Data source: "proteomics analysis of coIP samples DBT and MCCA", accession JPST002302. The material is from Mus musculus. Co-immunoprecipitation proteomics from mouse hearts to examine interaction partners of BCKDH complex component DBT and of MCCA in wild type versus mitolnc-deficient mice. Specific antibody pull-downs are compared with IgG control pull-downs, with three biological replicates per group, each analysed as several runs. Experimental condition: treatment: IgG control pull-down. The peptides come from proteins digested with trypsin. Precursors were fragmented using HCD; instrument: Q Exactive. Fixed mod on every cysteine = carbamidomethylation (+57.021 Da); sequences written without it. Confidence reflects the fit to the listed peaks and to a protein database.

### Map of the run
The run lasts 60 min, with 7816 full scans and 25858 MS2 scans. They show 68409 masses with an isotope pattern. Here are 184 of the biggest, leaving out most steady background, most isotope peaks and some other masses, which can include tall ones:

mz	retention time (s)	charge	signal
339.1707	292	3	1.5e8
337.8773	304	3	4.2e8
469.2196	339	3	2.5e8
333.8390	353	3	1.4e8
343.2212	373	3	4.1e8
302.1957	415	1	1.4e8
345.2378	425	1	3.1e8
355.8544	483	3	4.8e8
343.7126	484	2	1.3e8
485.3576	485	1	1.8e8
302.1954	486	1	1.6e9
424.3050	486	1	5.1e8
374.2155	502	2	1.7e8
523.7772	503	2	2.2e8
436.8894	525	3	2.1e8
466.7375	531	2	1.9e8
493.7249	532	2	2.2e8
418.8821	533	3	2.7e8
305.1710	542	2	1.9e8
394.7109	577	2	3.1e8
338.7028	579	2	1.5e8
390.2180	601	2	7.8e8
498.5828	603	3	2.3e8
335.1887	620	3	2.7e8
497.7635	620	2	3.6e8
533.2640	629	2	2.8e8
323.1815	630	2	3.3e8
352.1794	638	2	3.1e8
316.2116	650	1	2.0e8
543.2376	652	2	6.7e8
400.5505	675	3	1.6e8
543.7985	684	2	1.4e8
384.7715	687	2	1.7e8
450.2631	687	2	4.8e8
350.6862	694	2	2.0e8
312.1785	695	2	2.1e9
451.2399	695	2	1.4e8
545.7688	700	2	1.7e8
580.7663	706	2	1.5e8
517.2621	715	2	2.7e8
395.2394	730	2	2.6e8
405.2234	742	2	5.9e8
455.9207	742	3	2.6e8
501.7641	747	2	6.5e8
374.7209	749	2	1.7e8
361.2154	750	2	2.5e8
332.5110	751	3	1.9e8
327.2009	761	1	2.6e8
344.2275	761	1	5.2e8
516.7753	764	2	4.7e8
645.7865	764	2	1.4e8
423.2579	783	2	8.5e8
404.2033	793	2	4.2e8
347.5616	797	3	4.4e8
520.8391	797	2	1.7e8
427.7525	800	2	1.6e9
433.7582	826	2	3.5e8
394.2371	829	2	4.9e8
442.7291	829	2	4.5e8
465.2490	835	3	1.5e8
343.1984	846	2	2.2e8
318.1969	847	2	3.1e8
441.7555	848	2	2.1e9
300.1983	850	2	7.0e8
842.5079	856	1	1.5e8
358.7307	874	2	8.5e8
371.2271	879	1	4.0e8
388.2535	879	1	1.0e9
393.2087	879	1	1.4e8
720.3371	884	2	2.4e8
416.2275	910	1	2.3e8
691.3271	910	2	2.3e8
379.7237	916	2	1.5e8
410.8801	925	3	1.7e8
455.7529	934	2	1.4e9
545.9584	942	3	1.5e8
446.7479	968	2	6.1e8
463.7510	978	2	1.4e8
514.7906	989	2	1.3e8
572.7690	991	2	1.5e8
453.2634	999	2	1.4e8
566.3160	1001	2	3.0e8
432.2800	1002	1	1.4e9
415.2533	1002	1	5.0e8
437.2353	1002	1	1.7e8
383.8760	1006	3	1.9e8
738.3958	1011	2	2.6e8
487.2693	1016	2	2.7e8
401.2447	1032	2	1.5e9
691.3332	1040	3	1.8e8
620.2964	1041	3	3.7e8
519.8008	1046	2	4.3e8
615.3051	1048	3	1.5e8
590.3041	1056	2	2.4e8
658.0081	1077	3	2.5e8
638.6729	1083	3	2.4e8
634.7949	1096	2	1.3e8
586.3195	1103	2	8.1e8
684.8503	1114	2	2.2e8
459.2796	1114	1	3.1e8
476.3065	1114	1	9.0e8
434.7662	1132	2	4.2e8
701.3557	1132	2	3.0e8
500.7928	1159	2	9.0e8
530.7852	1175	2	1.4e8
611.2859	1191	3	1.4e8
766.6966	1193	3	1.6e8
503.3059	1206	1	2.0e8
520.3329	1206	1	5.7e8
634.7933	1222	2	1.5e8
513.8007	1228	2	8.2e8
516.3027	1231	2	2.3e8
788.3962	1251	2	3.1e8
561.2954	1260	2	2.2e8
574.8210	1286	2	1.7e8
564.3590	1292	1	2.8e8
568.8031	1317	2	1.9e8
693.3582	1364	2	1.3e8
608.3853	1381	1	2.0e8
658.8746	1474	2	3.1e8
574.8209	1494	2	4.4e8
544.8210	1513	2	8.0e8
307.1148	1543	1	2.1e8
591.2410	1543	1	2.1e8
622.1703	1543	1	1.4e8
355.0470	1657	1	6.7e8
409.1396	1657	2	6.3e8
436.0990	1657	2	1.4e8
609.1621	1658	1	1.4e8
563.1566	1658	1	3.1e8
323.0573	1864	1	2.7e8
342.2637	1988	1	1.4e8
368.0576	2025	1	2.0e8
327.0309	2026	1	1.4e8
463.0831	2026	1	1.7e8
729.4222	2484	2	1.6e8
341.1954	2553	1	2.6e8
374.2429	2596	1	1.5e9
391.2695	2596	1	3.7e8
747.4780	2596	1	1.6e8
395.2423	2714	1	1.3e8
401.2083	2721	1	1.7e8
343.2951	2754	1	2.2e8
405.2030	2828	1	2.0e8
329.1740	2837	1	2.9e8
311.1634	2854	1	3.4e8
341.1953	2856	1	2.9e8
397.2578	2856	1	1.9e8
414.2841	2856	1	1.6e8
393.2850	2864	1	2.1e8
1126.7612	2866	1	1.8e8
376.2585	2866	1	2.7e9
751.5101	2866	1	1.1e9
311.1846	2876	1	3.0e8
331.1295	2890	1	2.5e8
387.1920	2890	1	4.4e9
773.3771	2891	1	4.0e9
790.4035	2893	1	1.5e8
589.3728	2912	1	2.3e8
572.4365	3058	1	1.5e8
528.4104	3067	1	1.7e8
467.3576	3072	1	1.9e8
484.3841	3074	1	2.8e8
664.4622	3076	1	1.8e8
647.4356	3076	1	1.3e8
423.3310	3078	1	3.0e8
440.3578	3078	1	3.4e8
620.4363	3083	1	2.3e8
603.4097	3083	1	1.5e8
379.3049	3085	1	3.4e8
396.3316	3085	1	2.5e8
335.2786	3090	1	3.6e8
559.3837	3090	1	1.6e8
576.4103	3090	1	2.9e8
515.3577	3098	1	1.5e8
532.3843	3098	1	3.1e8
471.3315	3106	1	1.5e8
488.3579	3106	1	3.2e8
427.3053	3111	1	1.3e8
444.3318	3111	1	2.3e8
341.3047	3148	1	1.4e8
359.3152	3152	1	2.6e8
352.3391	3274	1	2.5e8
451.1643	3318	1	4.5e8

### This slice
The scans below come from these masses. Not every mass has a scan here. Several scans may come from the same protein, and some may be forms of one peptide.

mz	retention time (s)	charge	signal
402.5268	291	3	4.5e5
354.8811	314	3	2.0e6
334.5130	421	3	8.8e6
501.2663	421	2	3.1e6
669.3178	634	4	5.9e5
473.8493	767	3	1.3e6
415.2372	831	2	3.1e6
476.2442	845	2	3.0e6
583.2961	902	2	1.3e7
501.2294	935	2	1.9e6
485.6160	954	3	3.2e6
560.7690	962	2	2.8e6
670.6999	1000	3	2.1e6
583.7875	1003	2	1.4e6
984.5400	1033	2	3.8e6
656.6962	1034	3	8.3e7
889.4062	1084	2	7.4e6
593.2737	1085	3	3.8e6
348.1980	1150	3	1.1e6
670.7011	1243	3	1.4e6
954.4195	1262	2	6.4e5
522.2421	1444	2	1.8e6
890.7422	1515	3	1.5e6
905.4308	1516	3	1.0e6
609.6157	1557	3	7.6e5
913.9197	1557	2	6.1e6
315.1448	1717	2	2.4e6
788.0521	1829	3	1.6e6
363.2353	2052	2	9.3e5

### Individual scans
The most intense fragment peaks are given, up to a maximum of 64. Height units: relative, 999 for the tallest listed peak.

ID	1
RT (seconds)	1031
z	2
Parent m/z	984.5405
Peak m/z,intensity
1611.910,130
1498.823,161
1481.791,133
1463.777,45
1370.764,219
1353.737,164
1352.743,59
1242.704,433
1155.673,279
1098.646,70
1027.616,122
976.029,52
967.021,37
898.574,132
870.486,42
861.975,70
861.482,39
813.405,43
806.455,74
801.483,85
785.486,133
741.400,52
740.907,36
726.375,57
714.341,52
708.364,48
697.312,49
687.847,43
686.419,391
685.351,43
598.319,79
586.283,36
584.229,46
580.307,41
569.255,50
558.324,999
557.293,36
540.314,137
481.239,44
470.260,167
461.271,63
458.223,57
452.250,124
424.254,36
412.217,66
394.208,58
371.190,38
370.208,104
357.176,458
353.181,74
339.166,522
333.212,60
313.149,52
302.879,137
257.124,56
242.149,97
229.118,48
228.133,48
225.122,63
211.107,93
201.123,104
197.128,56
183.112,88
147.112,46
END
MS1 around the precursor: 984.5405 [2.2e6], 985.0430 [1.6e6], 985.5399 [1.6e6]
Matched peaks:
ion	m/z
y1 +K	147.112
y3 +SV	333.212
y5 +GA	461.271
y6 +P	558.324
y7 +K	686.419
y8 +V	785.486
y9 +L	898.574
y10 +E	1027.616
y11 +A	1098.646
y12 +G	1155.673
y13 +S	1242.704
y14 +Q	1370.764
y15 +Q	1498.823
y16 +L	1611.910
y16++	806.455
y17++ +Q	870.486
b2 +EV	229.118
b3 +Q	357.176
b4 +L	470.260
b5 +Q	598.319
b6 +Q	726.375
b7 +S	813.405
y6-H2O	540.314
y14-H2O	1352.743
y14-NH3	1353.737
y15-NH3	1481.791
y15-H2O++	740.907
y15-NH3++	741.400
y17-H2O++	861.482
y17-NH3++	861.975
b2-H2O	211.107
b3-H2O	339.166
b4-H2O	452.250
b5-H2O	580.307
b6-H2O	708.364
a2	201.123
parent-NH3++	976.029
int. VQ	228.133
int. QL	242.149
int. QQ	257.124
int. PGAS	313.149
int. QLQ	370.208
int. GAEL	371.190
int. PGASV	412.217
Best match: EVQLQQSGAELVKPGASVK (confident)

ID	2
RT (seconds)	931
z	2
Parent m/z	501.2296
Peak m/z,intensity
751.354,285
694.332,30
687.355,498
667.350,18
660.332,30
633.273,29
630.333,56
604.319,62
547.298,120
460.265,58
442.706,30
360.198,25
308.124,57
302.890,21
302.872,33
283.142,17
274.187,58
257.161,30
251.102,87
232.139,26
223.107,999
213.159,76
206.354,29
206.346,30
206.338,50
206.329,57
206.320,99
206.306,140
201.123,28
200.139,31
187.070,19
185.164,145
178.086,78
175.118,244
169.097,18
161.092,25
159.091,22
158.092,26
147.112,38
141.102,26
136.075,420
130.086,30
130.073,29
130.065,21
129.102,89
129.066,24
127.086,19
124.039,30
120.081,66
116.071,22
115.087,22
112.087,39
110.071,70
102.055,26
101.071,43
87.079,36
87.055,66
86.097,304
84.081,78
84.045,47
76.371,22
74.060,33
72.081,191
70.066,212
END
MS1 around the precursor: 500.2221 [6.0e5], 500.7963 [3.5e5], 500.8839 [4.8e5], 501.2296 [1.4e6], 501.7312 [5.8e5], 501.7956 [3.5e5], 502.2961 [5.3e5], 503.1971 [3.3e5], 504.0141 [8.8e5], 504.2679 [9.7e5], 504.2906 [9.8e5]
Matched peaks:
ion	m/z
y1 +R	175.118
y2 +V	274.187
y3 +W	460.265
y4 +S	547.298
y5 +M(ox)	694.332
y6 +G	751.354
b2 +SY	251.102
b3 +G	308.124
y1-NH3	158.092
y2-NH3	257.161
y5-CH4SO	630.333
y6-CH4SO	687.355
a2	223.107
Imm-V	72.081
Imm-R-NH3	112.087
Imm-Y	136.075
Imm-W	159.091
Best match: SYGM(ox)SWVR (confident)

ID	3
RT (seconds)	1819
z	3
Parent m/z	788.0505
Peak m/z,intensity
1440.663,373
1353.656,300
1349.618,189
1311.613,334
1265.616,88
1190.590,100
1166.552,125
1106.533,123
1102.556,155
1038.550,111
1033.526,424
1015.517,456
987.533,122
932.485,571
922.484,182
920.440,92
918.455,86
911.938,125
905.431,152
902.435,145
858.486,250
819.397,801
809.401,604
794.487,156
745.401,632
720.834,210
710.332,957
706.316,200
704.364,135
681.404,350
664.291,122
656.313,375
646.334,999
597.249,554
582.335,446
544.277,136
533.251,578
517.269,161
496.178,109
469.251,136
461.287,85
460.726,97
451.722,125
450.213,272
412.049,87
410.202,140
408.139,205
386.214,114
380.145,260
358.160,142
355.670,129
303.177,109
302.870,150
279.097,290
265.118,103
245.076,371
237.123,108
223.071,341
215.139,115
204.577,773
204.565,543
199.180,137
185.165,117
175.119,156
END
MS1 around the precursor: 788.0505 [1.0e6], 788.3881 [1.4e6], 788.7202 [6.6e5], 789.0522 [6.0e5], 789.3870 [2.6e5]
Matched peaks:
ion	m/z
y1 +R	175.119
y2 +Q	303.177
y3 +M(ox)	450.213
y4 +M(ox)	597.249
y5 +L	710.332
y5++	355.670
y6 +V	809.401
y7 +L	922.484
y9 +DE	1166.552
b4	461.287
b7 +NED	819.397
b7++	410.202
b8 +I	932.485
b9 +T	1033.526
b9++	517.269
b11 +YD	1311.613
b11++	656.313
b12 +E	1440.663
b12++	720.834
y3-CH4SO	386.214
y4-CH4SO	533.251
y5-CH4SO	646.334
y6-CH4SO	745.401
y7-CH4SO	858.486
y8-CH4SO	987.533
y9-CH4SO	1102.556
y10-CH4SO	1265.616
b9-H2O	1015.517
int. IT	215.139
int. TY-CO	237.123
int. ED	245.076
int. TY	265.118
int. YD	279.097
int. EDI	358.160
int. TYD	380.145
int. YDE	408.139
int. HNED	496.178
int. PIHNED	706.316
Best match: IPIHNEDITYDELVLM(ox)M(ox)QR (confident)

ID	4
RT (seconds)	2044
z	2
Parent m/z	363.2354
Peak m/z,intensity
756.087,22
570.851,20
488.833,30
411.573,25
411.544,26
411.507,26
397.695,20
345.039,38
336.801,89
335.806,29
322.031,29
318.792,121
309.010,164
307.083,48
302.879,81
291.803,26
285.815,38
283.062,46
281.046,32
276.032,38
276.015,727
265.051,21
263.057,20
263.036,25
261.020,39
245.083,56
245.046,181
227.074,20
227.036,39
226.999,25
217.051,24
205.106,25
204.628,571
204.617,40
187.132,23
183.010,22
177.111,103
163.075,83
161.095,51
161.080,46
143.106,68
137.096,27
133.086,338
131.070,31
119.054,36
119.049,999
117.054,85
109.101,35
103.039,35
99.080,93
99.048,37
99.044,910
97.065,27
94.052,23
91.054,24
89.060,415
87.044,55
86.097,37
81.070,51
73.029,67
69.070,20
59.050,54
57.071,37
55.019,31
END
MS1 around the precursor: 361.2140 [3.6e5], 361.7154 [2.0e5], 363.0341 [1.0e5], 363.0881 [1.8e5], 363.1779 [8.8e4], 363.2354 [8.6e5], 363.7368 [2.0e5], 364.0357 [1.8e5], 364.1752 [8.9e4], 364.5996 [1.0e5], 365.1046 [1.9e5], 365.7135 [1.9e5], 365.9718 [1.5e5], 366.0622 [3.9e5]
Matched peaks: no assignments
Best match: unknown

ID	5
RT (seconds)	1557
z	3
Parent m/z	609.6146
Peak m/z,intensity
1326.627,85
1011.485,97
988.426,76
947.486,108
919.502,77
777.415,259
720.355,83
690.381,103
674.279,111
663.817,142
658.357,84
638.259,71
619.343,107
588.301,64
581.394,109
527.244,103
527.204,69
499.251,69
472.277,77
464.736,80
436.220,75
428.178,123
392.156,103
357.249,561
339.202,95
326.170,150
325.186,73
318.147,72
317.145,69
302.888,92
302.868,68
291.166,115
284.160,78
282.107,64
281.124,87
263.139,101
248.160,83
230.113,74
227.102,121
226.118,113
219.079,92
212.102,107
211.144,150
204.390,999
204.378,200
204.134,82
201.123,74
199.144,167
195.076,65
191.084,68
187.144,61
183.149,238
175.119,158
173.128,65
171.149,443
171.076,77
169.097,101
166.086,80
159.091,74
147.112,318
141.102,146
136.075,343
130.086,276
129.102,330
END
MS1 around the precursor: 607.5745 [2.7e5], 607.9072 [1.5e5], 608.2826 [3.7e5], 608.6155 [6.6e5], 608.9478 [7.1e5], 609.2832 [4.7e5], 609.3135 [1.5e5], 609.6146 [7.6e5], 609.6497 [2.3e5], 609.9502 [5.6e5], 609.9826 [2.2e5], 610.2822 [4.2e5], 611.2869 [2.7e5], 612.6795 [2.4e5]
Matched peaks:
ion	m/z
y1 +K	147.112
y3 +PL	357.249
y4 +D	472.277
y5 +F	619.343
y6 +A	690.381
y7 +S	777.415
y9 +SM(ox)	1011.485
b4	428.178
b5 +V	527.244
b6 +M(ox)	674.279
y1-H2O	129.102
y1-NH3	130.086
y9-CH4SO	947.486
b3-H2O	282.107
a2	171.076
a5	499.251
int. AAS-H2O	212.102
int. AAS	230.113
int. STQ	317.145
int. VM(ox)A	318.147
int. DPL	326.170
Best match: (pyro)-QSTQVM(ox)AASM(ox)SAFDPLK (confident)

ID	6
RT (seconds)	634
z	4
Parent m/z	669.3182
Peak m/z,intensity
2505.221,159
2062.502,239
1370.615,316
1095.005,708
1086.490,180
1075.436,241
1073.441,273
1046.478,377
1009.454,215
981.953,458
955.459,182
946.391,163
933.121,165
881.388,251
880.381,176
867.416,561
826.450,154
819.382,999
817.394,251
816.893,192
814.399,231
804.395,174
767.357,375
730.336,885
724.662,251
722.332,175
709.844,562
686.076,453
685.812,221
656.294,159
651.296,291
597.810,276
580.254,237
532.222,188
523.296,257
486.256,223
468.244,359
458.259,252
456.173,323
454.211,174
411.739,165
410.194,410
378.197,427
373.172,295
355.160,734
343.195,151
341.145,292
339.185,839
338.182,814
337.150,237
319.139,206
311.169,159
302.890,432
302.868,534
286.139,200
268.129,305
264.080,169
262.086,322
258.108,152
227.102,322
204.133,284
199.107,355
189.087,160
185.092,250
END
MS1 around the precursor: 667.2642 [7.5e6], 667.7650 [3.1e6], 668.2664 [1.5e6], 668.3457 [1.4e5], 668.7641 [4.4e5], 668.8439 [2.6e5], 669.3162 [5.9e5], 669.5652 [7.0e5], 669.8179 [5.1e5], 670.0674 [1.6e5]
Matched peaks:
ion	m/z
y2 +GK	204.133
y4 +SS	378.197
y6 +SD	580.254
y7 +A	651.296
y8 +A	722.332
y9 +P	819.382
y9++	410.194
y14++	709.844
y15++ +D	767.357
y16++ +V	816.893
y17++ +T	867.416
y19++ +ND	981.953
y20++ +E	1046.478
y21++ +P	1095.005
y21+++	730.336
b2 +PS	185.092
b3 +T	286.139
b4 +S	373.172
b5 +I	486.256
y21-NH3++	1086.490
b3-H2O	268.129
b4-H2O	355.160
b5-H2O	468.244
a5	458.259
int. ST	189.087
int. PE-CO	199.107
int. PE	227.102
int. PEN	341.145
int. PEND	456.173
y16++ isotope	817.394
Best match: PSTSIPENDTVDGREEKPAASDSSGK (confident)

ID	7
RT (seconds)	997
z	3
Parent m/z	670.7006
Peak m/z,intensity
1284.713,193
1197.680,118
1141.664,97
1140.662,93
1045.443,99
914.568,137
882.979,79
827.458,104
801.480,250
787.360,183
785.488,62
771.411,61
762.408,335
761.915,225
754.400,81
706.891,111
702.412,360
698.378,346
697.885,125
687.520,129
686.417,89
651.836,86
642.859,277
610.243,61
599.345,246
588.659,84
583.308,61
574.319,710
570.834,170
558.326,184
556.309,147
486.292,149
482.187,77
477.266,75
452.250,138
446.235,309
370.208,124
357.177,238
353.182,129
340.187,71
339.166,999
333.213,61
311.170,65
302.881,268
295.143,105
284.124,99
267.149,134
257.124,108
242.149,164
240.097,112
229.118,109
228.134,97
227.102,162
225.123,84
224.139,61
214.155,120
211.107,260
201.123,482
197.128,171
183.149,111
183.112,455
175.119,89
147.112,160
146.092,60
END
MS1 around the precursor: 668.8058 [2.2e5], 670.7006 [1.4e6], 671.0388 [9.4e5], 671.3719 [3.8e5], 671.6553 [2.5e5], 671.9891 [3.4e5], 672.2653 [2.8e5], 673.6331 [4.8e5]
Relative to scan 1, this peptide measures about 42.01 Da heavier. Recurring here: that scan's b2, b3, y1, y3 and y6. Shifted by that mass, divided by the ion's charge: scan 1's y11 to 1140.662, y12 to 1197.680, y13 to 1284.713, y16++ to 827.458.
Matched peaks:
ion	m/z
y1 +K	147.112
y3 +SV	333.213
y6 +PGA	558.326
y11	1140.662
y11++	570.834
y12 +G	1197.680
y12++	599.345
y13 +S	1284.713
y13++	642.859
y14++ +Q	706.891
y16++ +LQ	827.458
b2 +EV	229.118
b3 +Q	357.177
y14-H2O++	697.885
y14-NH3++	698.378
y15-H2O++	761.915
y15-NH3++	762.408
y17-NH3++	882.979
b2-H2O	211.107
b3-H2O	339.166
b4-H2O	452.250
a2	201.123
int. QL-CO	214.155
int. VQ	228.134
int. QL	242.149
int. QQ	257.124
int. QLQ	370.208
y11 isotope	1141.664
Best match: EVQLQQSGAELVK(ac)PGASVK (leaning); else EVQLQQSGAELVKPGASVK(ac) (doubtful)
These differ only in where the modification sits.

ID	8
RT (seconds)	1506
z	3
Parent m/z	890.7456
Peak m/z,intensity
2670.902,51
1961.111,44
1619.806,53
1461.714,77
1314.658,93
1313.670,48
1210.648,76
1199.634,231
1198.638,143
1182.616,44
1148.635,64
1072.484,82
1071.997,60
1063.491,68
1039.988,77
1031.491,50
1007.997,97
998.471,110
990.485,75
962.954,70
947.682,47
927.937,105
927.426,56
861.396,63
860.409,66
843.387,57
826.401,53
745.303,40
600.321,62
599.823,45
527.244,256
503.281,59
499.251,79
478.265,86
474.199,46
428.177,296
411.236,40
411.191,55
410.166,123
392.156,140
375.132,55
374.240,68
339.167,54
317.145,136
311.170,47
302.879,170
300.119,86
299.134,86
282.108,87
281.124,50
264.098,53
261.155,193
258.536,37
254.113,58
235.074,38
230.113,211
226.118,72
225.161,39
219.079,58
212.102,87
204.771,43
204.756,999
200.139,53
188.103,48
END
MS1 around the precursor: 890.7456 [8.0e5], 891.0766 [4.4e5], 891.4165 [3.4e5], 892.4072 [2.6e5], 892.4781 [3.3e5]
Matched peaks:
ion	m/z
y2 +NK	261.155
y3 +I	374.240
y4 +E	503.281
y7 +N(deam)QD	861.396
y10 +PLK	1199.634
y10++	600.321
y11 +D	1314.658
y12 +F	1461.714
y14 +SA	1619.806
y16++ +SM(ox)	927.426
y18++ +AA	998.471
b3 +QST	317.145
b18++	962.954
y7-H2O	843.387
y10-NH3	1182.616
b3-H2O	299.134
b3-NH3	300.119
b4-NH3	428.177
b5-NH3	527.244
a2	188.103
int. AAS-H2O	212.102
int. AAS	230.113
y16++ isotope	927.937
Best match: QSTQVMAASM(ox)SAFDPLKN(deam)QDEINK (tentative); else QSTQVMAASM(ox)SAFDPLKNQ(deam)DEINK (doubtful)
These differ only in where the modification sits.

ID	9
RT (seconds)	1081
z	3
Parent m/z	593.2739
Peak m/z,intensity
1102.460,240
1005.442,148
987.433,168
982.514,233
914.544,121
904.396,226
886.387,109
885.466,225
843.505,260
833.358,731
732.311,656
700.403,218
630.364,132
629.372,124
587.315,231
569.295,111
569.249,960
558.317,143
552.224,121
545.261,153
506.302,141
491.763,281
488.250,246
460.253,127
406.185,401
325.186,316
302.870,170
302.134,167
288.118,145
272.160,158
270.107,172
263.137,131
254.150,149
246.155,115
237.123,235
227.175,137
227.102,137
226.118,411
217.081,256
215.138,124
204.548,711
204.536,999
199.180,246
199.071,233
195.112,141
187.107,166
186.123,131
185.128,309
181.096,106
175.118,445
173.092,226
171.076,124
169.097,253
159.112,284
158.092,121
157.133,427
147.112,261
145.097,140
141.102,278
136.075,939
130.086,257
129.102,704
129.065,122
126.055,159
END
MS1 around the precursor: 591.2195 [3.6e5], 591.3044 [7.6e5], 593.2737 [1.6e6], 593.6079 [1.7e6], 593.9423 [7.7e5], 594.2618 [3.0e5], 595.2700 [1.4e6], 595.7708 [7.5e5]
Matched peaks:
ion	m/z
y1 +R	175.118
y2 +A	246.155
y3 +C	406.185
y4 +Y	569.249
y5 +Y	732.311
y6 +T	833.358
y7 +A	904.396
y8 +T	1005.442
b2 +IA	185.128
b3 +S	272.160
y1-NH3	158.092
y4-NH3	552.224
y7-H2O	886.387
y8-H2O	987.433
y9-H2O	1102.460
b3-H2O	254.150
b6-H2O	569.295
a2	157.133
int. DTA-H2O	270.107
int. DTA	288.118
int. SVD	302.134
Imm-Y	136.075
Best match: IASVDTADTATYYCAR (confident)

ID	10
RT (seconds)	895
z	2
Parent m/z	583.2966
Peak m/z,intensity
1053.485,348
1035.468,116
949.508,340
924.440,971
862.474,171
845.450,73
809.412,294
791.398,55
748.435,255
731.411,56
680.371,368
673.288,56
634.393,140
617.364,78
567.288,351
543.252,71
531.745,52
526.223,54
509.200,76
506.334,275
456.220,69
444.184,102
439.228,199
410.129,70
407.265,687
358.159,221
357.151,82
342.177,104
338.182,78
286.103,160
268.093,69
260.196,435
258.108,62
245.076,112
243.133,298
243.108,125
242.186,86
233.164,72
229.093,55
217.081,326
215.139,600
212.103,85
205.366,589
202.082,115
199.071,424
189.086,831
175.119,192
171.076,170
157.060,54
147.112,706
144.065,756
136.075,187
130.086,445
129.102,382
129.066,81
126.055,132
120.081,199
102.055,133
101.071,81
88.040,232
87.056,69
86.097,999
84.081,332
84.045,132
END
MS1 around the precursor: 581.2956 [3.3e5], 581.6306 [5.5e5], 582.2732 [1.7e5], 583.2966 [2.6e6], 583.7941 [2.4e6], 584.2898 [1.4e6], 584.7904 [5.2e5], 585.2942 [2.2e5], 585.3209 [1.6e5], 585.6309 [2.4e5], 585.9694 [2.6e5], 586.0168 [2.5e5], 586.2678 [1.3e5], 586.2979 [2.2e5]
Matched peaks:
ion	m/z
y1 +K	147.112
y2 +L	260.196
y3 +F	407.265
y4 +V	506.334
y5 +Q	634.393
y6 +N	748.435
y7 +N	862.474
y8 +S	949.508
b2 +DT	217.081
y1-H2O	129.102
y1-NH3	130.086
y2-H2O	242.186
y5-NH3	617.364
y6-NH3	731.411
y7-NH3	845.450
b2-H2O	199.071
b3-H2O	286.103
a1	88.040
a2	189.086
int. SN	202.082
int. NN	229.093
int. NQ	243.108
int. NQV	342.177
int. NNQ	357.151
int. SNNQ	444.184
int. NNQV	456.220
Imm-Q-NH3	84.045
Imm-K-NH3	84.081
Imm-L/I	86.097
Imm-N	87.056
Imm-Q	101.071
Imm-F	120.081
Best match: DTSNNQVFLK (confident)

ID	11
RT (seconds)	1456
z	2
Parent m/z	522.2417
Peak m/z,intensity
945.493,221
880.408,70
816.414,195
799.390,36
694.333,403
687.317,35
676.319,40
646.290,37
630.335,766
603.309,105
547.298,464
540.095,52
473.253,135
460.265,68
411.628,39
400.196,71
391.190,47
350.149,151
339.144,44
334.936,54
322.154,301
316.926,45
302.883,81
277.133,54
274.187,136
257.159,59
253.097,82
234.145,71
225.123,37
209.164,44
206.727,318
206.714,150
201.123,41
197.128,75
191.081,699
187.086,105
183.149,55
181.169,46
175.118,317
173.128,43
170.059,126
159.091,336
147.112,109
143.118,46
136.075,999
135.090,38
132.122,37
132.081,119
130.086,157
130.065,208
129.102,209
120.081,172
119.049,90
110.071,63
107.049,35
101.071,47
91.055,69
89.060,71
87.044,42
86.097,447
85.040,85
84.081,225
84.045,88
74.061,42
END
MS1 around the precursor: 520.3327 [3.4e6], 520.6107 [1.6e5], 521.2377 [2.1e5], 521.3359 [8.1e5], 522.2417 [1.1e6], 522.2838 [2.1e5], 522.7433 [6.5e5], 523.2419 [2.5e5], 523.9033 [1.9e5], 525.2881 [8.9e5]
Matched peaks:
ion	m/z
y1 +R	175.118
y2 +V	274.187
y3 +W	460.265
y4 +S	547.298
y5 +M(ox)	694.333
y6 +W	880.408
b2 +YW	350.149
y2-NH3	257.159
y5-CH4SO	630.335
y5-H2O	676.319
y6-CH4SO	816.414
a2	322.154
Imm-Y	136.075
Imm-W	159.091
Best match: YWM(ox)SWVR (confident)

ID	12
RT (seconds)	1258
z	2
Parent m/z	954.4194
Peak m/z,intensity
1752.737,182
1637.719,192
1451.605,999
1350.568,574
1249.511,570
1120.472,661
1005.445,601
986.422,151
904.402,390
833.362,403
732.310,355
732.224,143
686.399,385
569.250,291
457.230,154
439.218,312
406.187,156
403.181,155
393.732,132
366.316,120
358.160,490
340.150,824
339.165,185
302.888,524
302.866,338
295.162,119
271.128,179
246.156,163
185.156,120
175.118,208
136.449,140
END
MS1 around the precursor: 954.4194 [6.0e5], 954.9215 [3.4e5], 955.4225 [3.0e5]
Matched peaks:
ion	m/z
y1 +R	175.118
y2 +A	246.156
y3 +C	406.187
y4 +Y	569.250
y5 +Y	732.310
y6 +T	833.362
y7 +A	904.402
y8 +T	1005.445
y9 +D	1120.472
y10 +E	1249.511
y11 +T	1350.568
y12 +T	1451.605
y14 +SV	1637.719
y15 +D	1752.737
b2 +(ac)-LD	271.128
b3 +S	358.160
b4 +V	457.230
b3-H2O	340.150
b4-H2O	439.218
b9-H2O	986.422
int. DSVT	403.181
Best match: (ac)-LDSVTTEDTATYYCAR (fairly confident)

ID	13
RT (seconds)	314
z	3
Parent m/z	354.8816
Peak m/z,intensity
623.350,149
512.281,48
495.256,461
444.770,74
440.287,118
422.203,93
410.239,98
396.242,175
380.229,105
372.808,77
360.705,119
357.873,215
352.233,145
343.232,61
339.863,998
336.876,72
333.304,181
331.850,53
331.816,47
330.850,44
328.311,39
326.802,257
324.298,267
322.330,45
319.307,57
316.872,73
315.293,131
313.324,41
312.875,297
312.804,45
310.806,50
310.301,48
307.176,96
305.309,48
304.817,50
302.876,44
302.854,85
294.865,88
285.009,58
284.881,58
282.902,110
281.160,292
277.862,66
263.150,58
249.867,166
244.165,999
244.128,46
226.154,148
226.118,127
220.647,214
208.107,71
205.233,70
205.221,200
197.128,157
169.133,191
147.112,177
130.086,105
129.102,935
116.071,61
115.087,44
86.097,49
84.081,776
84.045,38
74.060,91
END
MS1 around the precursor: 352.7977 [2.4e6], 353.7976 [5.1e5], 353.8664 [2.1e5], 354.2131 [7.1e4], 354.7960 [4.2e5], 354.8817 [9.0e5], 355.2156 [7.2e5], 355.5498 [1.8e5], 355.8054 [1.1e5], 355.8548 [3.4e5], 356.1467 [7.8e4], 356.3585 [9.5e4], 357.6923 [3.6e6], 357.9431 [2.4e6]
Matched peaks: no assignments
Best match: unassigned

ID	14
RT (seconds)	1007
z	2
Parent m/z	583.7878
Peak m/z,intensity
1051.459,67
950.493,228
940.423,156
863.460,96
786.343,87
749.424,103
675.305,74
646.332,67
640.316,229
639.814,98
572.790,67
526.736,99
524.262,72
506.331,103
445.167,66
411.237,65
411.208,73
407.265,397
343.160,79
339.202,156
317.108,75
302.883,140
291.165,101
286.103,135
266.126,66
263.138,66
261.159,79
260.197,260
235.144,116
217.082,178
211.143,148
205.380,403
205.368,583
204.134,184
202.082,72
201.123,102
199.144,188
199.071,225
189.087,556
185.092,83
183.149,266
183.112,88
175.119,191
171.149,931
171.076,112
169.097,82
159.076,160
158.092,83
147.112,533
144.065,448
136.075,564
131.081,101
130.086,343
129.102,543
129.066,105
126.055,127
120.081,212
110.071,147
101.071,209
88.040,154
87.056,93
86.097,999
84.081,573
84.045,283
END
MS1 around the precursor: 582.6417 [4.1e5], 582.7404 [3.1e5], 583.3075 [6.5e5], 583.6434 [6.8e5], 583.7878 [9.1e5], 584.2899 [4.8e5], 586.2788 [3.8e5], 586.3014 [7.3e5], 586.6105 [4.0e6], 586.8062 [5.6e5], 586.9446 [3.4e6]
Relative to scan 10, the neutral mass is about 0.98 Da heavier. Shared peaks include that scan's b2, y1, y2, y3 and y4. Moved by the same mass: scan 10's y6 to 749.424, y7 to 863.460, y8 to 950.493.
Matched peaks:
ion	m/z
y1 +K	147.112
y2 +L	260.197
y3 +F	407.265
y4 +V	506.331
y6 +N(deam)Q	749.424
y7 +N	863.460
y8 +S	950.493
b2 +DT	217.082
y1-H2O	129.102
y1-NH3	130.086
b2-H2O	199.071
b3-H2O	286.103
a1	88.040
a2	189.087
int. SNN(deam)	317.108
int. N(deam)QV	343.160
int. SNN(deam)Q	445.167
Imm-Q-NH3	84.045
Imm-K-NH3	84.081
Imm-L/I	86.097
Imm-N	87.056
Imm-Q	101.071
Imm-F	120.081
Best match: DTSNN(deam)QVFLK (tentative); else DTSNNQ(deam)VFLK (tentative)
These differ only in where the modification sits.

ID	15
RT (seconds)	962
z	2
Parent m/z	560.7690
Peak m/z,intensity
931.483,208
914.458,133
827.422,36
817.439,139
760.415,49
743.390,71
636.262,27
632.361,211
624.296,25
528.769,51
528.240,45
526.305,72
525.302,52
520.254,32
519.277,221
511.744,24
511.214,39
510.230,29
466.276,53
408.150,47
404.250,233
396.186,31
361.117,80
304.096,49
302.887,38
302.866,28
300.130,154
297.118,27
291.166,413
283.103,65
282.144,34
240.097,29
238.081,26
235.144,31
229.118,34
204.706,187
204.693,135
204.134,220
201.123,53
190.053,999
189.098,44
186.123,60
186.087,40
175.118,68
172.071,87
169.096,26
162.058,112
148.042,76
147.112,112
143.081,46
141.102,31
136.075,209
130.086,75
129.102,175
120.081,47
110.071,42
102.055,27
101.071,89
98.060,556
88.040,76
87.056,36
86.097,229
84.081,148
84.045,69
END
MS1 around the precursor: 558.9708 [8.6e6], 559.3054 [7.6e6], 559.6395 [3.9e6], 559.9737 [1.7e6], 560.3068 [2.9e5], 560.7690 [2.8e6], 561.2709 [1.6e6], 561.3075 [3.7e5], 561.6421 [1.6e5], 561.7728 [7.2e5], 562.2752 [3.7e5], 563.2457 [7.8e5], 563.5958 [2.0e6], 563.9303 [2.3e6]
Matched peaks:
ion	m/z
y1 +K	147.112
y2 +G	204.134
y3 +S	291.166
y4 +L	404.250
y5 +D	519.277
y6 +L	632.361
y7 +Q	760.415
y8 +G	817.439
y9 +N	931.483
b1 +(ac)-M(ox)	190.053
b2 +N	304.096
b3 +G	361.117
y1-H2O	129.102
y1-NH3	130.086
y2-H2O	186.123
y7-NH3	743.390
y9-NH3	914.458
b2-CH4SO	240.097
b3-CH4SO	297.118
a1	162.058
parent-CH4SO++	528.769
int. NG	172.071
int. GQ	186.087
int. LS	201.123
int. LD	229.118
int. NGQ	300.130
Imm-Q-NH3	84.045
Imm-K-NH3	84.081
Imm-L/I	86.097
Imm-N	87.056
Imm-D	88.040
Imm-Q	101.071
Best match: (ac)-M(ox)NGQLDLSGK (confident)

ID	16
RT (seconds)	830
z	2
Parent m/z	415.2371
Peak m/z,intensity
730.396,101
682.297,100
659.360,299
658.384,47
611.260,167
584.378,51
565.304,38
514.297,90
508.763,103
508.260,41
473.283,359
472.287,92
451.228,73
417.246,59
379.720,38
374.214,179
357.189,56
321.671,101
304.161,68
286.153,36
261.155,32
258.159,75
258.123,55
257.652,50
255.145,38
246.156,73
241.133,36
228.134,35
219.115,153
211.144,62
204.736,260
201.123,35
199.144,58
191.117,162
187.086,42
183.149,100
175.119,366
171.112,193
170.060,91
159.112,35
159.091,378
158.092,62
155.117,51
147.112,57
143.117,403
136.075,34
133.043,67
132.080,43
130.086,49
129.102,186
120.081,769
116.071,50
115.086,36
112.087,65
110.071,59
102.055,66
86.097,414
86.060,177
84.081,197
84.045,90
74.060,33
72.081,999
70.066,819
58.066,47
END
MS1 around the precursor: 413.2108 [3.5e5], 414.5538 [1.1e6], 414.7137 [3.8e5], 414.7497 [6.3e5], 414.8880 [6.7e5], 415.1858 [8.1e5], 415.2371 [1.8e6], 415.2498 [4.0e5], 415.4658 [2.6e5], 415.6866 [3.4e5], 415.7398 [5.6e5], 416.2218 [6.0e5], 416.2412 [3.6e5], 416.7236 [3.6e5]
Matched peaks:
ion	m/z
y1 +R	175.119
y2 +A	246.156
y3 +Q	374.214
y4 +V	473.283
y5 +W	659.360
y6 +A	730.396
b2 +VA	171.112
b3 +W	357.189
y1-NH3	158.092
y5-NH3++	321.671
a2	143.117
Imm-V	72.081
Imm-Q-NH3	84.045
Imm-R-NH3	112.087
Imm-W	159.091
Best match: VAWVQAR (confident)

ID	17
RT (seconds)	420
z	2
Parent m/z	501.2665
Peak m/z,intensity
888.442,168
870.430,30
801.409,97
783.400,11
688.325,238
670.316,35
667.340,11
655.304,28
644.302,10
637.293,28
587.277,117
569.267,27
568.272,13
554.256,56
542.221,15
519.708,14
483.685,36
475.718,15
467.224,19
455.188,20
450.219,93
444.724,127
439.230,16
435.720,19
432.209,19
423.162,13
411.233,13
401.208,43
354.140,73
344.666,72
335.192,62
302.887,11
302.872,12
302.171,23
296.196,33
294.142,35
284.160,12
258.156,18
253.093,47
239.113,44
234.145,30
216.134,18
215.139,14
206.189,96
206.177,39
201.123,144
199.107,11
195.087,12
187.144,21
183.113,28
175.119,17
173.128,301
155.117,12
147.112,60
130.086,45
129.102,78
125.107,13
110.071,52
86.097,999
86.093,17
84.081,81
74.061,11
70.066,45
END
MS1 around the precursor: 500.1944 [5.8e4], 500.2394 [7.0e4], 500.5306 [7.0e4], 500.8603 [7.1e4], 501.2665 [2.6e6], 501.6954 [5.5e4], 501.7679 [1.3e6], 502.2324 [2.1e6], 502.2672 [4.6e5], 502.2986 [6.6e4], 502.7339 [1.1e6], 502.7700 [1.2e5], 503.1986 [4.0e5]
Matched peaks:
ion	m/z
y1 +K	147.112
y2 +S	234.145
y3 +T	335.192
y4 +D	450.219
y5 +H	587.277
y5++	294.142
y6 +T	688.325
y6++	344.666
y7 +I	801.409
y7++	401.208
y8 +S	888.442
y8++	444.724
b2 +IS	201.123
b6	667.340
y1-H2O	129.102
y1-NH3	130.086
y2-H2O	216.134
y4-H2O	432.209
y5-H2O	569.267
y6-H2O	670.316
y7-H2O	783.400
y8-H2O	870.430
y8-H2O++	435.720
b2-H2O	183.113
b3-H2O	296.196
a2	173.128
int. IT-CO	187.144
int. IT	215.139
int. TH	239.113
int. HD	253.093
int. SIT-H2O	284.160
int. SIT	302.171
int. THD	354.140
int. SITH	439.230
int. THDT	455.188
int. ITHD	467.224
Imm-T	74.061
Imm-K-NH3	84.081
Imm-L/I	86.097
Imm-H	110.071
Best match: ISITHDTSK (confident)

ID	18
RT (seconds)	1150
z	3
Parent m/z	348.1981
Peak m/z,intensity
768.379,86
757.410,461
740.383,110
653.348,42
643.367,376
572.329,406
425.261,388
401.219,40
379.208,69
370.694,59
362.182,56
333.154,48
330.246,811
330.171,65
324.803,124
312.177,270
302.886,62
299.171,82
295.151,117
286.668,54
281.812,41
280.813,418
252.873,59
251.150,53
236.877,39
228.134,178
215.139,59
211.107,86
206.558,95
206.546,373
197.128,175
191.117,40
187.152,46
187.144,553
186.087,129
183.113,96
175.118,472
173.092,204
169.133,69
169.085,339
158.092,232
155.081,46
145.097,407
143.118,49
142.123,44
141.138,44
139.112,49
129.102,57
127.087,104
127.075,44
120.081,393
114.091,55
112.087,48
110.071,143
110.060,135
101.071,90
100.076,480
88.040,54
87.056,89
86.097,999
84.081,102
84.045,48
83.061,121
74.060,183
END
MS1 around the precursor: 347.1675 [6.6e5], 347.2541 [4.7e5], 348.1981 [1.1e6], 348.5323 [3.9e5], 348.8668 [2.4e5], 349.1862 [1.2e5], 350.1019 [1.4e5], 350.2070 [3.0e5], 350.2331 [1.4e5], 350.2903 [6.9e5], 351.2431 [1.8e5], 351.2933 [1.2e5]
Matched peaks:
ion	m/z
y1 +R	175.118
y2 +H	312.177
y3 +L	425.261
y4 +F	572.329
y4++	286.668
y5 +A	643.367
y6 +N	757.410
y6++	379.208
b2 +AT	173.092
y1-NH3	158.092
y2-NH3	295.151
y6-NH3	740.383
y6-NH3++	370.694
b2-H2O	155.081
a2	145.097
int. NA	186.087
int. TL-CO	187.144
int. TL-H2O	197.128
int. TL	215.139
int. LN	228.134
int. LH	251.150
int. LNA	299.171
int. NAF	333.154
Imm-T	74.060
Imm-L/I	86.097
Imm-N	87.056
Imm-H	110.071
Imm-R-NH3	112.087
Imm-F	120.081
Best match: ATLNAFLHR (confident)

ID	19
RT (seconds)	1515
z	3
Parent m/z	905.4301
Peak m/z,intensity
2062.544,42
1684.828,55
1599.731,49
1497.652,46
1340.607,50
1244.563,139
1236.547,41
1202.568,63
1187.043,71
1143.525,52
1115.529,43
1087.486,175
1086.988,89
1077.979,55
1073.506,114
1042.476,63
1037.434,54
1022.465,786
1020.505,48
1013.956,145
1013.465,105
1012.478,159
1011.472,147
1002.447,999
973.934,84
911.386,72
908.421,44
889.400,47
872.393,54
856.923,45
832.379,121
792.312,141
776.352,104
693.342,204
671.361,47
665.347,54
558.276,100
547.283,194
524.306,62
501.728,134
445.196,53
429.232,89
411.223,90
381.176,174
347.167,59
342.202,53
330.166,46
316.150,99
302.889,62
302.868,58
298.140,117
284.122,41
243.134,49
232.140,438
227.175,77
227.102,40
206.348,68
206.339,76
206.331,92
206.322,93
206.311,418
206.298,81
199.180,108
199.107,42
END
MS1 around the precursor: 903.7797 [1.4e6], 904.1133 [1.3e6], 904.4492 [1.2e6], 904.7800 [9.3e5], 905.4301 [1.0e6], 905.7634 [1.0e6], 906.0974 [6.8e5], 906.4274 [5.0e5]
Matched peaks:
ion	m/z
y2 +GR	232.140
y3 +D	347.167
y5 +TV	547.283
y7 +ND	776.352
y9 +PE	1002.447
y9++	501.728
y10 +I	1115.529
y10++	558.276
y11 +S	1202.568
y19++	973.934
y20++ +P	1022.465
y21++ +E	1086.988
y22++ +L	1143.525
y23++ +S	1187.043
y24++ +D	1244.563
b2 +LL	227.175
b3 +D	342.202
b4 +S	429.232
b6 +LE	671.361
b10	1073.506
b16	1599.731
y20-H2O++	1013.465
y20-NH3++	1013.956
y21-H2O++	1077.979
b4-H2O	411.223
b5-H2O	524.306
a2	199.180
int. EP-CO	199.107
int. EP	227.102
int. LE	243.134
int. LDS-H2O	298.140
int. LDS	316.150
int. SLE	330.166
int. EPPG	381.176
int. DSLE	445.196
y21++ isotope	1087.486
Best match: LLDSLEPPGEPGPSTSIPENDTVDGR plus a sodium ion in place of a proton (+21.982 Da), site not determined (fairly confident)

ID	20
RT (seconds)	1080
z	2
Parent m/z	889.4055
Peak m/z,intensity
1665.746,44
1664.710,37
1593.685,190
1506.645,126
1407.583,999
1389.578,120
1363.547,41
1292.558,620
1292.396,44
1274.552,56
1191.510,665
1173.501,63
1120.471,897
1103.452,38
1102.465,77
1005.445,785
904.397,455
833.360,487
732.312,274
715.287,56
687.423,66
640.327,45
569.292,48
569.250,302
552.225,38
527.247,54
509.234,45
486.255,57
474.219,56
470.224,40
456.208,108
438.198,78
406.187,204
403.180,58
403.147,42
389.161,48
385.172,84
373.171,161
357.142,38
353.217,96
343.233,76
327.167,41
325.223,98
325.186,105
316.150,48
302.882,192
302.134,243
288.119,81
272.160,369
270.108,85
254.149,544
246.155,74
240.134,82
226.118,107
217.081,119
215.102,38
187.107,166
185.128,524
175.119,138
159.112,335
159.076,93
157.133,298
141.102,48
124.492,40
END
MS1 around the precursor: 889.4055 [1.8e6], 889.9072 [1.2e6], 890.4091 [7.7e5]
Same neutral mass as scan 9, in a different charge state and at about the same time. The peaks in common include that scan's y1, y2, y3, y4, y5, y6, y7 and y8.
Matched peaks:
ion	m/z
y1 +R	175.119
y2 +A	246.155
y3 +C	406.187
y4 +Y	569.250
y5 +Y	732.312
y6 +T	833.360
y7 +A	904.397
y8 +T	1005.445
y9 +D	1120.471
y10 +A	1191.510
y11 +T	1292.558
y12 +D	1407.583
y13 +V	1506.645
y14 +S	1593.685
y15 +A	1664.710
b2 +IA	185.128
b3 +S	272.160
b5 +VD	486.255
y3-NH3	389.161
y4-NH3	552.225
y5-NH3	715.287
y9-H2O	1102.465
y9-NH3	1103.452
y10-H2O	1173.501
y11-H2O	1274.552
y12-H2O	1389.578
b3-H2O	254.149
b4-H2O	353.217
b6-H2O	569.292
b7-H2O	640.327
a2	157.133
int. AS	159.076
int. SV-CO	159.112
int. SV	187.107
int. VD	215.102
int. DT	217.081
int. DTA-H2O	270.108
int. DTA	288.119
int. SVD	302.134
int. VDT	316.150
int. ASVD	373.171
int. DTAD	403.147
int. SVDT	403.180
Best match: IASVDTADTATYYCAR (confident)

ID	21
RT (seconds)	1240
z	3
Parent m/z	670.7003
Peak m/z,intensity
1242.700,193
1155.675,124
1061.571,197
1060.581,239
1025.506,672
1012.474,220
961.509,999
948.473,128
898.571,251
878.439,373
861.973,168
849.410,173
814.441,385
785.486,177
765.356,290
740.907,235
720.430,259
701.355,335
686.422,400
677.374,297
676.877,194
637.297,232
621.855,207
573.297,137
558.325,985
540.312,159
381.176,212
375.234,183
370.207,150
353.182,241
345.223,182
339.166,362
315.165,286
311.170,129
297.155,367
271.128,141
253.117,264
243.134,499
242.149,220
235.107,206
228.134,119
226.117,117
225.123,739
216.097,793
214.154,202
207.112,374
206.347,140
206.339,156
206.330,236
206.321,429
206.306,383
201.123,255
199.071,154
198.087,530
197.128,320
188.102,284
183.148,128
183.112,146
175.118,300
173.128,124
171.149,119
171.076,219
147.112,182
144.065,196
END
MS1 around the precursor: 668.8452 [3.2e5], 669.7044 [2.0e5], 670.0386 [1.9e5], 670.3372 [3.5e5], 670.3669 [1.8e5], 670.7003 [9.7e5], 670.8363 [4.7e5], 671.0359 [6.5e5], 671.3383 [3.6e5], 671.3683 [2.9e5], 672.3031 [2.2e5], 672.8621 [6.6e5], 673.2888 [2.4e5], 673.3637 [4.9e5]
Compared with scan 1, this peptide measures about 42.01 Da heavier. Recurring here: scan 1's y1, y6, y7, y8, y9, y12 and y13. Shifted by that mass: scan 1's b2 to 271.128.
Matched peaks:
ion	m/z
y1 +K	147.112
y6	558.325
y7 +K	686.422
y8 +V	785.486
y9 +L	898.571
y12 +GAE	1155.675
y13 +S	1242.700
y13++	621.855
b2 +(ac)-EV	271.128
y6-H2O	540.312
y14-H2O++	676.877
y14-NH3++	677.374
y15-H2O++	740.907
y17-NH3++	861.973
b2-H2O	253.117
b3-H2O	381.176
a1	144.065
a2	243.134
int. SGA-H2O	198.087
int. SGA	216.097
int. PGA	226.117
int. GASV	315.165
int. QLQ	370.207
Best match: (ac)-EVQLQQSGAELVKPGASVK (fairly confident)

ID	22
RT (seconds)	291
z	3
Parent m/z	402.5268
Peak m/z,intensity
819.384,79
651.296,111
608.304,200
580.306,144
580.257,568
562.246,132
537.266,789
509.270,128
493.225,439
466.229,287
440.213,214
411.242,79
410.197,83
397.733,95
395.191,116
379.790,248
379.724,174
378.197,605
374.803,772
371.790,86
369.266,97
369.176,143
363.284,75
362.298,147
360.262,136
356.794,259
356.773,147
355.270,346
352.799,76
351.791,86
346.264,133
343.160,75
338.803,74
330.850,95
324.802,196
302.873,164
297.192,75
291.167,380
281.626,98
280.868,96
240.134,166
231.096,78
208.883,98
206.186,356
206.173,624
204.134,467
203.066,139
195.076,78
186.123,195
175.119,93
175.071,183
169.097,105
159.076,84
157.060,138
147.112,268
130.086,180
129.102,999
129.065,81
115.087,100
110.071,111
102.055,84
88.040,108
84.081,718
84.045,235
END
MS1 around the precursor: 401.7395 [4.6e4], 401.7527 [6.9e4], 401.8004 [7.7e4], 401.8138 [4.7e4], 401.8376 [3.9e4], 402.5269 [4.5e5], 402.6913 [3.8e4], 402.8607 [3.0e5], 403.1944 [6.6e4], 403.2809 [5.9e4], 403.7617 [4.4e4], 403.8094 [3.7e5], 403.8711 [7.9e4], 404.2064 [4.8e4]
Against scan 6, the neutral mass is about 1468.69 Da lighter. Recurring here: scan 6's y2, y4, y6, y7, y9 and y9++.
Matched peaks:
ion	m/z
y1 +K	147.112
y2 +G	204.134
y3 +S	291.167
y4 +S	378.197
y5 +D	493.225
y6 +S	580.257
y7 +A	651.296
y9 +PA	819.384
y9++	410.197
y1-H2O	129.102
y1-NH3	130.086
y2-H2O	186.123
y6-H2O	562.246
y6-H2O++	281.626
b3-H2O	369.176
b4-H2O	466.229
b5-H2O	537.266
b6-H2O	608.304
a1	102.055
a2	231.096
int. PAA	240.134
int. KPA	297.192
Imm-E-H2O	84.045
Imm-K-NH3	84.081
Imm-D	88.040
Best match: EEKPAASDSSGK (confident)

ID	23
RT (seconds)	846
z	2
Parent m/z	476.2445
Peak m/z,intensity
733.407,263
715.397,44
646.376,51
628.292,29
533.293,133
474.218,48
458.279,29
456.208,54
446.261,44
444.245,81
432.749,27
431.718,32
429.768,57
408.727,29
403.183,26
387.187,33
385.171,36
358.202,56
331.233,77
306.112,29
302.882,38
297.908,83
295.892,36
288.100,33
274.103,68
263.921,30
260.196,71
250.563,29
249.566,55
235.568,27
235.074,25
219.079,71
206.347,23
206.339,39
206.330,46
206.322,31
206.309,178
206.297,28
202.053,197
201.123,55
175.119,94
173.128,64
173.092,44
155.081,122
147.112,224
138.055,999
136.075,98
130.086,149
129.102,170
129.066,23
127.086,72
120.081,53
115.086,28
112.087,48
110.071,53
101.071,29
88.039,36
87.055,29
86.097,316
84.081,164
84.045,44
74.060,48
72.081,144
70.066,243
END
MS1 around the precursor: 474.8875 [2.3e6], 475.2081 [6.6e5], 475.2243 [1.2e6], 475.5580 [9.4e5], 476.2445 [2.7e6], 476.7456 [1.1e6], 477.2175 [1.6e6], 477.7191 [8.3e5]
Matched peaks:
ion	m/z
y1 +K	147.112
y2 +L	260.196
y3 +A	331.233
y4 +D	446.261
y5 +S	533.293
y6 +L	646.376
y7 +S	733.407
b2 +AM(ox)	219.079
b3 +S	306.112
y1-H2O	129.102
y1-NH3	130.086
y7-H2O	715.397
y7-H2O++	358.202
y8-H2O++	431.718
b2-CH4SO	155.081
b3-H2O	288.100
b7-CH4SO	628.292
parent-CH4SO++	444.245
int. SDA	274.103
int. LSDA	387.187
int. SLSD	403.183
Imm-K-NH3	84.081
Imm-L/I	86.097
Imm-D	88.039
Best match: AM(ox)SLSDALK (confident)

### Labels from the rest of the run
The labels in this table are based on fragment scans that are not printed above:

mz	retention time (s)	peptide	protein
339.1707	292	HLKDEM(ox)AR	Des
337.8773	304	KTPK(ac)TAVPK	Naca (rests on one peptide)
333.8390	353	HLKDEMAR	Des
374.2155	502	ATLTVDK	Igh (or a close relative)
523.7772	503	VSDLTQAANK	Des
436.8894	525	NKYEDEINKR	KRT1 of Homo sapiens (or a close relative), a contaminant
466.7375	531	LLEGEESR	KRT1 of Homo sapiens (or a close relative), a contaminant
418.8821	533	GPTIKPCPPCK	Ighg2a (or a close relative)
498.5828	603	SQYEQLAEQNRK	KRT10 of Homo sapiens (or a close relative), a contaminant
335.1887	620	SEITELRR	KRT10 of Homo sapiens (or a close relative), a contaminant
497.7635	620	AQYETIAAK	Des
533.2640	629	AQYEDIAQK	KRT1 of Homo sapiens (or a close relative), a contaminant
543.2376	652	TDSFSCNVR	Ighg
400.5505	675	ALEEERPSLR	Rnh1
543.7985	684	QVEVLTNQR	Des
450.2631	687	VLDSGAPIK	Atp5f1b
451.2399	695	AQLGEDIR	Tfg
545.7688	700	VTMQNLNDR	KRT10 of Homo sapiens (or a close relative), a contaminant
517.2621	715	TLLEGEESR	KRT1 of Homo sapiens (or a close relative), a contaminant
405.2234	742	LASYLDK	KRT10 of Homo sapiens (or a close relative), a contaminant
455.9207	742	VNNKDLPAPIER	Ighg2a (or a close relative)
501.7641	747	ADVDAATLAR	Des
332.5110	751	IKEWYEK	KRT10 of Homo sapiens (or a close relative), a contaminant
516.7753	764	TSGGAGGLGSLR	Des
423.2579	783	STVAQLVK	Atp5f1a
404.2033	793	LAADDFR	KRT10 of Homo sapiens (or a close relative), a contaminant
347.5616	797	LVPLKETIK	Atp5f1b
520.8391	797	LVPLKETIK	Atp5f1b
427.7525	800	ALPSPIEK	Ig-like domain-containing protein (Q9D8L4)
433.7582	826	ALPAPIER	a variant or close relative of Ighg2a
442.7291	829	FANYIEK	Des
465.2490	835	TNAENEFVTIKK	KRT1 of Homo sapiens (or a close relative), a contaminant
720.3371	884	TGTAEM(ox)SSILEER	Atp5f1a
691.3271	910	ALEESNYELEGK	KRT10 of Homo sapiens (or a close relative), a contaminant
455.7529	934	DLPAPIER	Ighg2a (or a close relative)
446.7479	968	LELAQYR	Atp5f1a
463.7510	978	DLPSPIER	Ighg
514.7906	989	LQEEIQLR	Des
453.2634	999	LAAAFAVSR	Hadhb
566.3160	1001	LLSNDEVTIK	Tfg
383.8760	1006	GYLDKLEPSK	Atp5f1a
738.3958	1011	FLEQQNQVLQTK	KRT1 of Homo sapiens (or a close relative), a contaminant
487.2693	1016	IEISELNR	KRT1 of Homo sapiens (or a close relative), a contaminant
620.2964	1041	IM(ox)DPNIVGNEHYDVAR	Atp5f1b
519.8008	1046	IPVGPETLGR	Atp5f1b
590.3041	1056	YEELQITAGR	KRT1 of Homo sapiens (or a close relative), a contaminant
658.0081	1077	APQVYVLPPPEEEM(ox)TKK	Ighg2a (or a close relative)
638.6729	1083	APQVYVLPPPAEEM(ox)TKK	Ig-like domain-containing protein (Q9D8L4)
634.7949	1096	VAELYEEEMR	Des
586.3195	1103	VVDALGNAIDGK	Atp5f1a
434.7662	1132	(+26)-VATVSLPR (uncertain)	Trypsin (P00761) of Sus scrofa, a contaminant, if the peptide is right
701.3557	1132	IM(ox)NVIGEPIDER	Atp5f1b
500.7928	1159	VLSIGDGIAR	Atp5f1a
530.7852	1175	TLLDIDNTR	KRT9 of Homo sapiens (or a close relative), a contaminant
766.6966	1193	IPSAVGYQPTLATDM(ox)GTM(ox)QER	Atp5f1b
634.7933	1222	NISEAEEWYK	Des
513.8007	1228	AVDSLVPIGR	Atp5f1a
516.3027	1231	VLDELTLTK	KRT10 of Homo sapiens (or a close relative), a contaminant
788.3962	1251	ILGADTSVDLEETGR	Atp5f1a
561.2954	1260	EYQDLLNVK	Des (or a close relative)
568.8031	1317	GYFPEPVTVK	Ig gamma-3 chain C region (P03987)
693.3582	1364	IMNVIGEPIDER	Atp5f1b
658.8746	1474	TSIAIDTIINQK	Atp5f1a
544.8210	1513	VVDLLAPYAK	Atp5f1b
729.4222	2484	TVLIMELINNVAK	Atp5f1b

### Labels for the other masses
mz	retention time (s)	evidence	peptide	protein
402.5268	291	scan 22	EEKPAASDSSGK	Tfg
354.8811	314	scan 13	unlabelled	-
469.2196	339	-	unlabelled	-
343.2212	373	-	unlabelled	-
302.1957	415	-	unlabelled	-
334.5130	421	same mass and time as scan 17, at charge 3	ISITHDTSK	a variant or close relative of Igh
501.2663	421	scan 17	ISITHDTSK	a variant or close relative of Igh
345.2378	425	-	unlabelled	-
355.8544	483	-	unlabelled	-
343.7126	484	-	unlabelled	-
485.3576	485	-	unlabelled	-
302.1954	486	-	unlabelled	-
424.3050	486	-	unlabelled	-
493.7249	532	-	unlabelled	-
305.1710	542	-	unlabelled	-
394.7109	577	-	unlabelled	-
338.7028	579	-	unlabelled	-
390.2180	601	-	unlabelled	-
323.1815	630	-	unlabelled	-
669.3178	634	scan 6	PSTSIPENDTVDGREEKPAASDSSGK	Tfg
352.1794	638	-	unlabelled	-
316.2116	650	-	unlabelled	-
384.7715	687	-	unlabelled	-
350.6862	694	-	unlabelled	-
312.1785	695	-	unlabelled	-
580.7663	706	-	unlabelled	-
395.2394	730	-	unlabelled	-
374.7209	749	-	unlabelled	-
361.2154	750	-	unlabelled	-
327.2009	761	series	probably a PEG-type polymer or detergent, one of a series with steps of C2H4O	-
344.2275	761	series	probably a PEG-type polymer or detergent, one of a series with steps of C2H4O	-
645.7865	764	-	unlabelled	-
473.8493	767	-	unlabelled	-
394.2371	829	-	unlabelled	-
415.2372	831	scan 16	VAWVQAR	Rpl3l
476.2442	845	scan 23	AM(ox)SLSDALK	Plin1
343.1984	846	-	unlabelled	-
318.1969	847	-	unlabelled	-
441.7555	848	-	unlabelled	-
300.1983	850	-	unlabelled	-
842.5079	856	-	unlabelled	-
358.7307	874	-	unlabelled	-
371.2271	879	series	probably a PEG-type polymer or detergent, one of a series with steps of C2H4O	-
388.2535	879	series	probably a PEG-type polymer or detergent, one of a series with steps of C2H4O	-
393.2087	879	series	probably a PEG-type polymer or detergent, one of a series with steps of C2H4O	-
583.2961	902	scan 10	DTSNNQVFLK	Fab4201 heavy chain (A0A0M3KL48)
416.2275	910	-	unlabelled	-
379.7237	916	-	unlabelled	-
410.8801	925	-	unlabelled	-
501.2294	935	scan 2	SYGM(ox)SWVR	scFv B8E5
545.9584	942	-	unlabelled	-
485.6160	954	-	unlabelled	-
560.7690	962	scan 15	(ac)-M(ox)NGQLDLSGK	Tfg
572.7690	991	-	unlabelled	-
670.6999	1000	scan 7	EVQLQQSGAELVK(ac)PGASVK (site uncertain)	Igh
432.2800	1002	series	probably a PEG-type polymer or detergent, one of a series with steps of C2H4O	-
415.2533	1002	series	probably a PEG-type polymer or detergent, one of a series with steps of C2H4O	-
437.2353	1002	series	probably a PEG-type polymer or detergent, one of a series with steps of C2H4O	-
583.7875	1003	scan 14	DTSNN(deam)QVFLK (site uncertain)	Fab4201 heavy chain (A0A0M3KL48)
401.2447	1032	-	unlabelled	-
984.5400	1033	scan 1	EVQLQQSGAELVKPGASVK	Igh
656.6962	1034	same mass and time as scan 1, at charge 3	EVQLQQSGAELVKPGASVK	Igh
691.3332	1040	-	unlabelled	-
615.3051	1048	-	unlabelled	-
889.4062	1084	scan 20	IASVDTADTATYYCAR	Fab4201 heavy chain (A0A0M3KL48)
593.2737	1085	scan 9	IASVDTADTATYYCAR	Fab4201 heavy chain (A0A0M3KL48)
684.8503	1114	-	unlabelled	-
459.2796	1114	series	probably a PEG-type polymer or detergent, one of a series with steps of C2H4O	-
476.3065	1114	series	probably a PEG-type polymer or detergent, one of a series with steps of C2H4O	-
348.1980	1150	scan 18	ATLNAFLHR	Atad3a
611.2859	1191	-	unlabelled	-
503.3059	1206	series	probably a PEG-type polymer or detergent, one of a series with steps of C2H4O	-
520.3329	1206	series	probably a PEG-type polymer or detergent, one of a series with steps of C2H4O	-
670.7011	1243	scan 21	(ac)-EVQLQQSGAELVKPGASVK	Igh
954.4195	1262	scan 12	(ac)-LDSVTTEDTATYYCAR	Igh (or a close relative)
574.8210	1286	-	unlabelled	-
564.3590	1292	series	probably a PEG-type polymer or detergent, one of a series with steps of C2H4O	-
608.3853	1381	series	probably a PEG-type polymer or detergent, one of a series with steps of C2H4O	-
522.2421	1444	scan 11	YWM(ox)SWVR	Ig heavy chain V region 441 (P01806)
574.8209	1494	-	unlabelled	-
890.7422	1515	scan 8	QSTQVMAASM(ox)SAFDPLKN(deam)QDEINK (site uncertain)	Tfg
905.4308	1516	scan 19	LLDSLEPPGEPGPSTSIPENDTVDGR with a sodium ion in place of a proton (+21.982 Da); the site is not settled	Tfg
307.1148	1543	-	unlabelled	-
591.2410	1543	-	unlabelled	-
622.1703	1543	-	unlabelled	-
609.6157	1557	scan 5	(pyro)-QSTQVM(ox)AASM(ox)SAFDPLK	Tfg
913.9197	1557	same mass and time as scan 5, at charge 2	(pyro)-QSTQVM(ox)AASM(ox)SAFDPLK	Tfg
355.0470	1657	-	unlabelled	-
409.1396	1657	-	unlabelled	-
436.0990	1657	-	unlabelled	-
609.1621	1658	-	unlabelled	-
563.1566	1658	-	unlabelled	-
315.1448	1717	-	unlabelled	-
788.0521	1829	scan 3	IPIHNEDITYDELVLM(ox)M(ox)QR	Tfg
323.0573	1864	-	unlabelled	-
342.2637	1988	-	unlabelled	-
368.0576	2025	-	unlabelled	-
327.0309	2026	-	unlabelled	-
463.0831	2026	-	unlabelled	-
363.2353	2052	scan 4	unlabelled	-
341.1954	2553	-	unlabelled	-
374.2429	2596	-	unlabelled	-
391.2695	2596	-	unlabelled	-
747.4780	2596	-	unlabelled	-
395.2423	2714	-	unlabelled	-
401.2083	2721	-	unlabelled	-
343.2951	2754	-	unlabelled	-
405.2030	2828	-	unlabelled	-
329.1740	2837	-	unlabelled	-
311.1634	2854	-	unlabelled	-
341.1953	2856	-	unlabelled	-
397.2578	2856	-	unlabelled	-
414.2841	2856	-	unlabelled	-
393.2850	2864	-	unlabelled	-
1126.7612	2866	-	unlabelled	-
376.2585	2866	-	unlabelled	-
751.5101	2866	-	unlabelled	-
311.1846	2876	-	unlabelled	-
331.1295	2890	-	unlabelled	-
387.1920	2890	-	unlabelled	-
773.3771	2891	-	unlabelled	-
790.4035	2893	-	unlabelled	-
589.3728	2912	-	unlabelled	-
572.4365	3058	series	probably a PEG-type polymer or detergent, one of a series with steps of C2H4O	-
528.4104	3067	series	probably a PEG-type polymer or detergent, one of a series with steps of C2H4O	-
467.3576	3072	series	probably a PEG-type polymer or detergent, one of a series with steps of C2H4O	-
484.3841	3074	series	probably a PEG-type polymer or detergent, one of a series with steps of C2H4O	-
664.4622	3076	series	probably a PEG-type polymer or detergent, one of a series with steps of C2H4O	-
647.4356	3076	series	probably a PEG-type polymer or detergent, one of a series with steps of C2H4O	-
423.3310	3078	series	probably a PEG-type polymer or detergent, one of a series with steps of C2H4O	-
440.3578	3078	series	probably a PEG-type polymer or detergent, one of a series with steps of C2H4O	-
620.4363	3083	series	probably a PEG-type polymer or detergent, one of a series with steps of C2H4O	-
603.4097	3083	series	probably a PEG-type polymer or detergent, one of a series with steps of C2H4O	-
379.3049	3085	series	probably a PEG-type polymer or detergent, one of a series with steps of C2H4O	-
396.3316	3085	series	probably a PEG-type polymer or detergent, one of a series with steps of C2H4O	-
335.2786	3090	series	probably a PEG-type polymer or detergent, one of a series with steps of C2H4O	-
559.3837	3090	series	probably a PEG-type polymer or detergent, one of a series with steps of C2H4O	-
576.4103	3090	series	probably a PEG-type polymer or detergent, one of a series with steps of C2H4O	-
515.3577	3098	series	probably a PEG-type polymer or detergent, one of a series with steps of C2H4O	-
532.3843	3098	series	probably a PEG-type polymer or detergent, one of a series with steps of C2H4O	-
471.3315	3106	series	probably a PEG-type polymer or detergent, one of a series with steps of C2H4O	-
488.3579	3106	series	probably a PEG-type polymer or detergent, one of a series with steps of C2H4O	-
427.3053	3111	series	probably a PEG-type polymer or detergent, one of a series with steps of C2H4O	-
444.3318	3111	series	probably a PEG-type polymer or detergent, one of a series with steps of C2H4O	-
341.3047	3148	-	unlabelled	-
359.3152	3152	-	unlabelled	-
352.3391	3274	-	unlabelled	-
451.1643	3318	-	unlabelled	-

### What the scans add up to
- Scans 3, 5, 6, 8, 15, 19 and 22: 7 peptides of TFG protein (Tfg, Q9Z1A1). These scans cover residues 1-10, 24-42 and 119-180 of its 397 residues.
- Scans 9, 10, 14 and 20: 2 peptides of Fab4201 heavy chain (A0A0M3KL48). These scans cover residues 74-99 of its 236 residues.
- Scans 12 and 17: 2 peptides of Igh protein (Igh, Q5U413) or of its close relatives.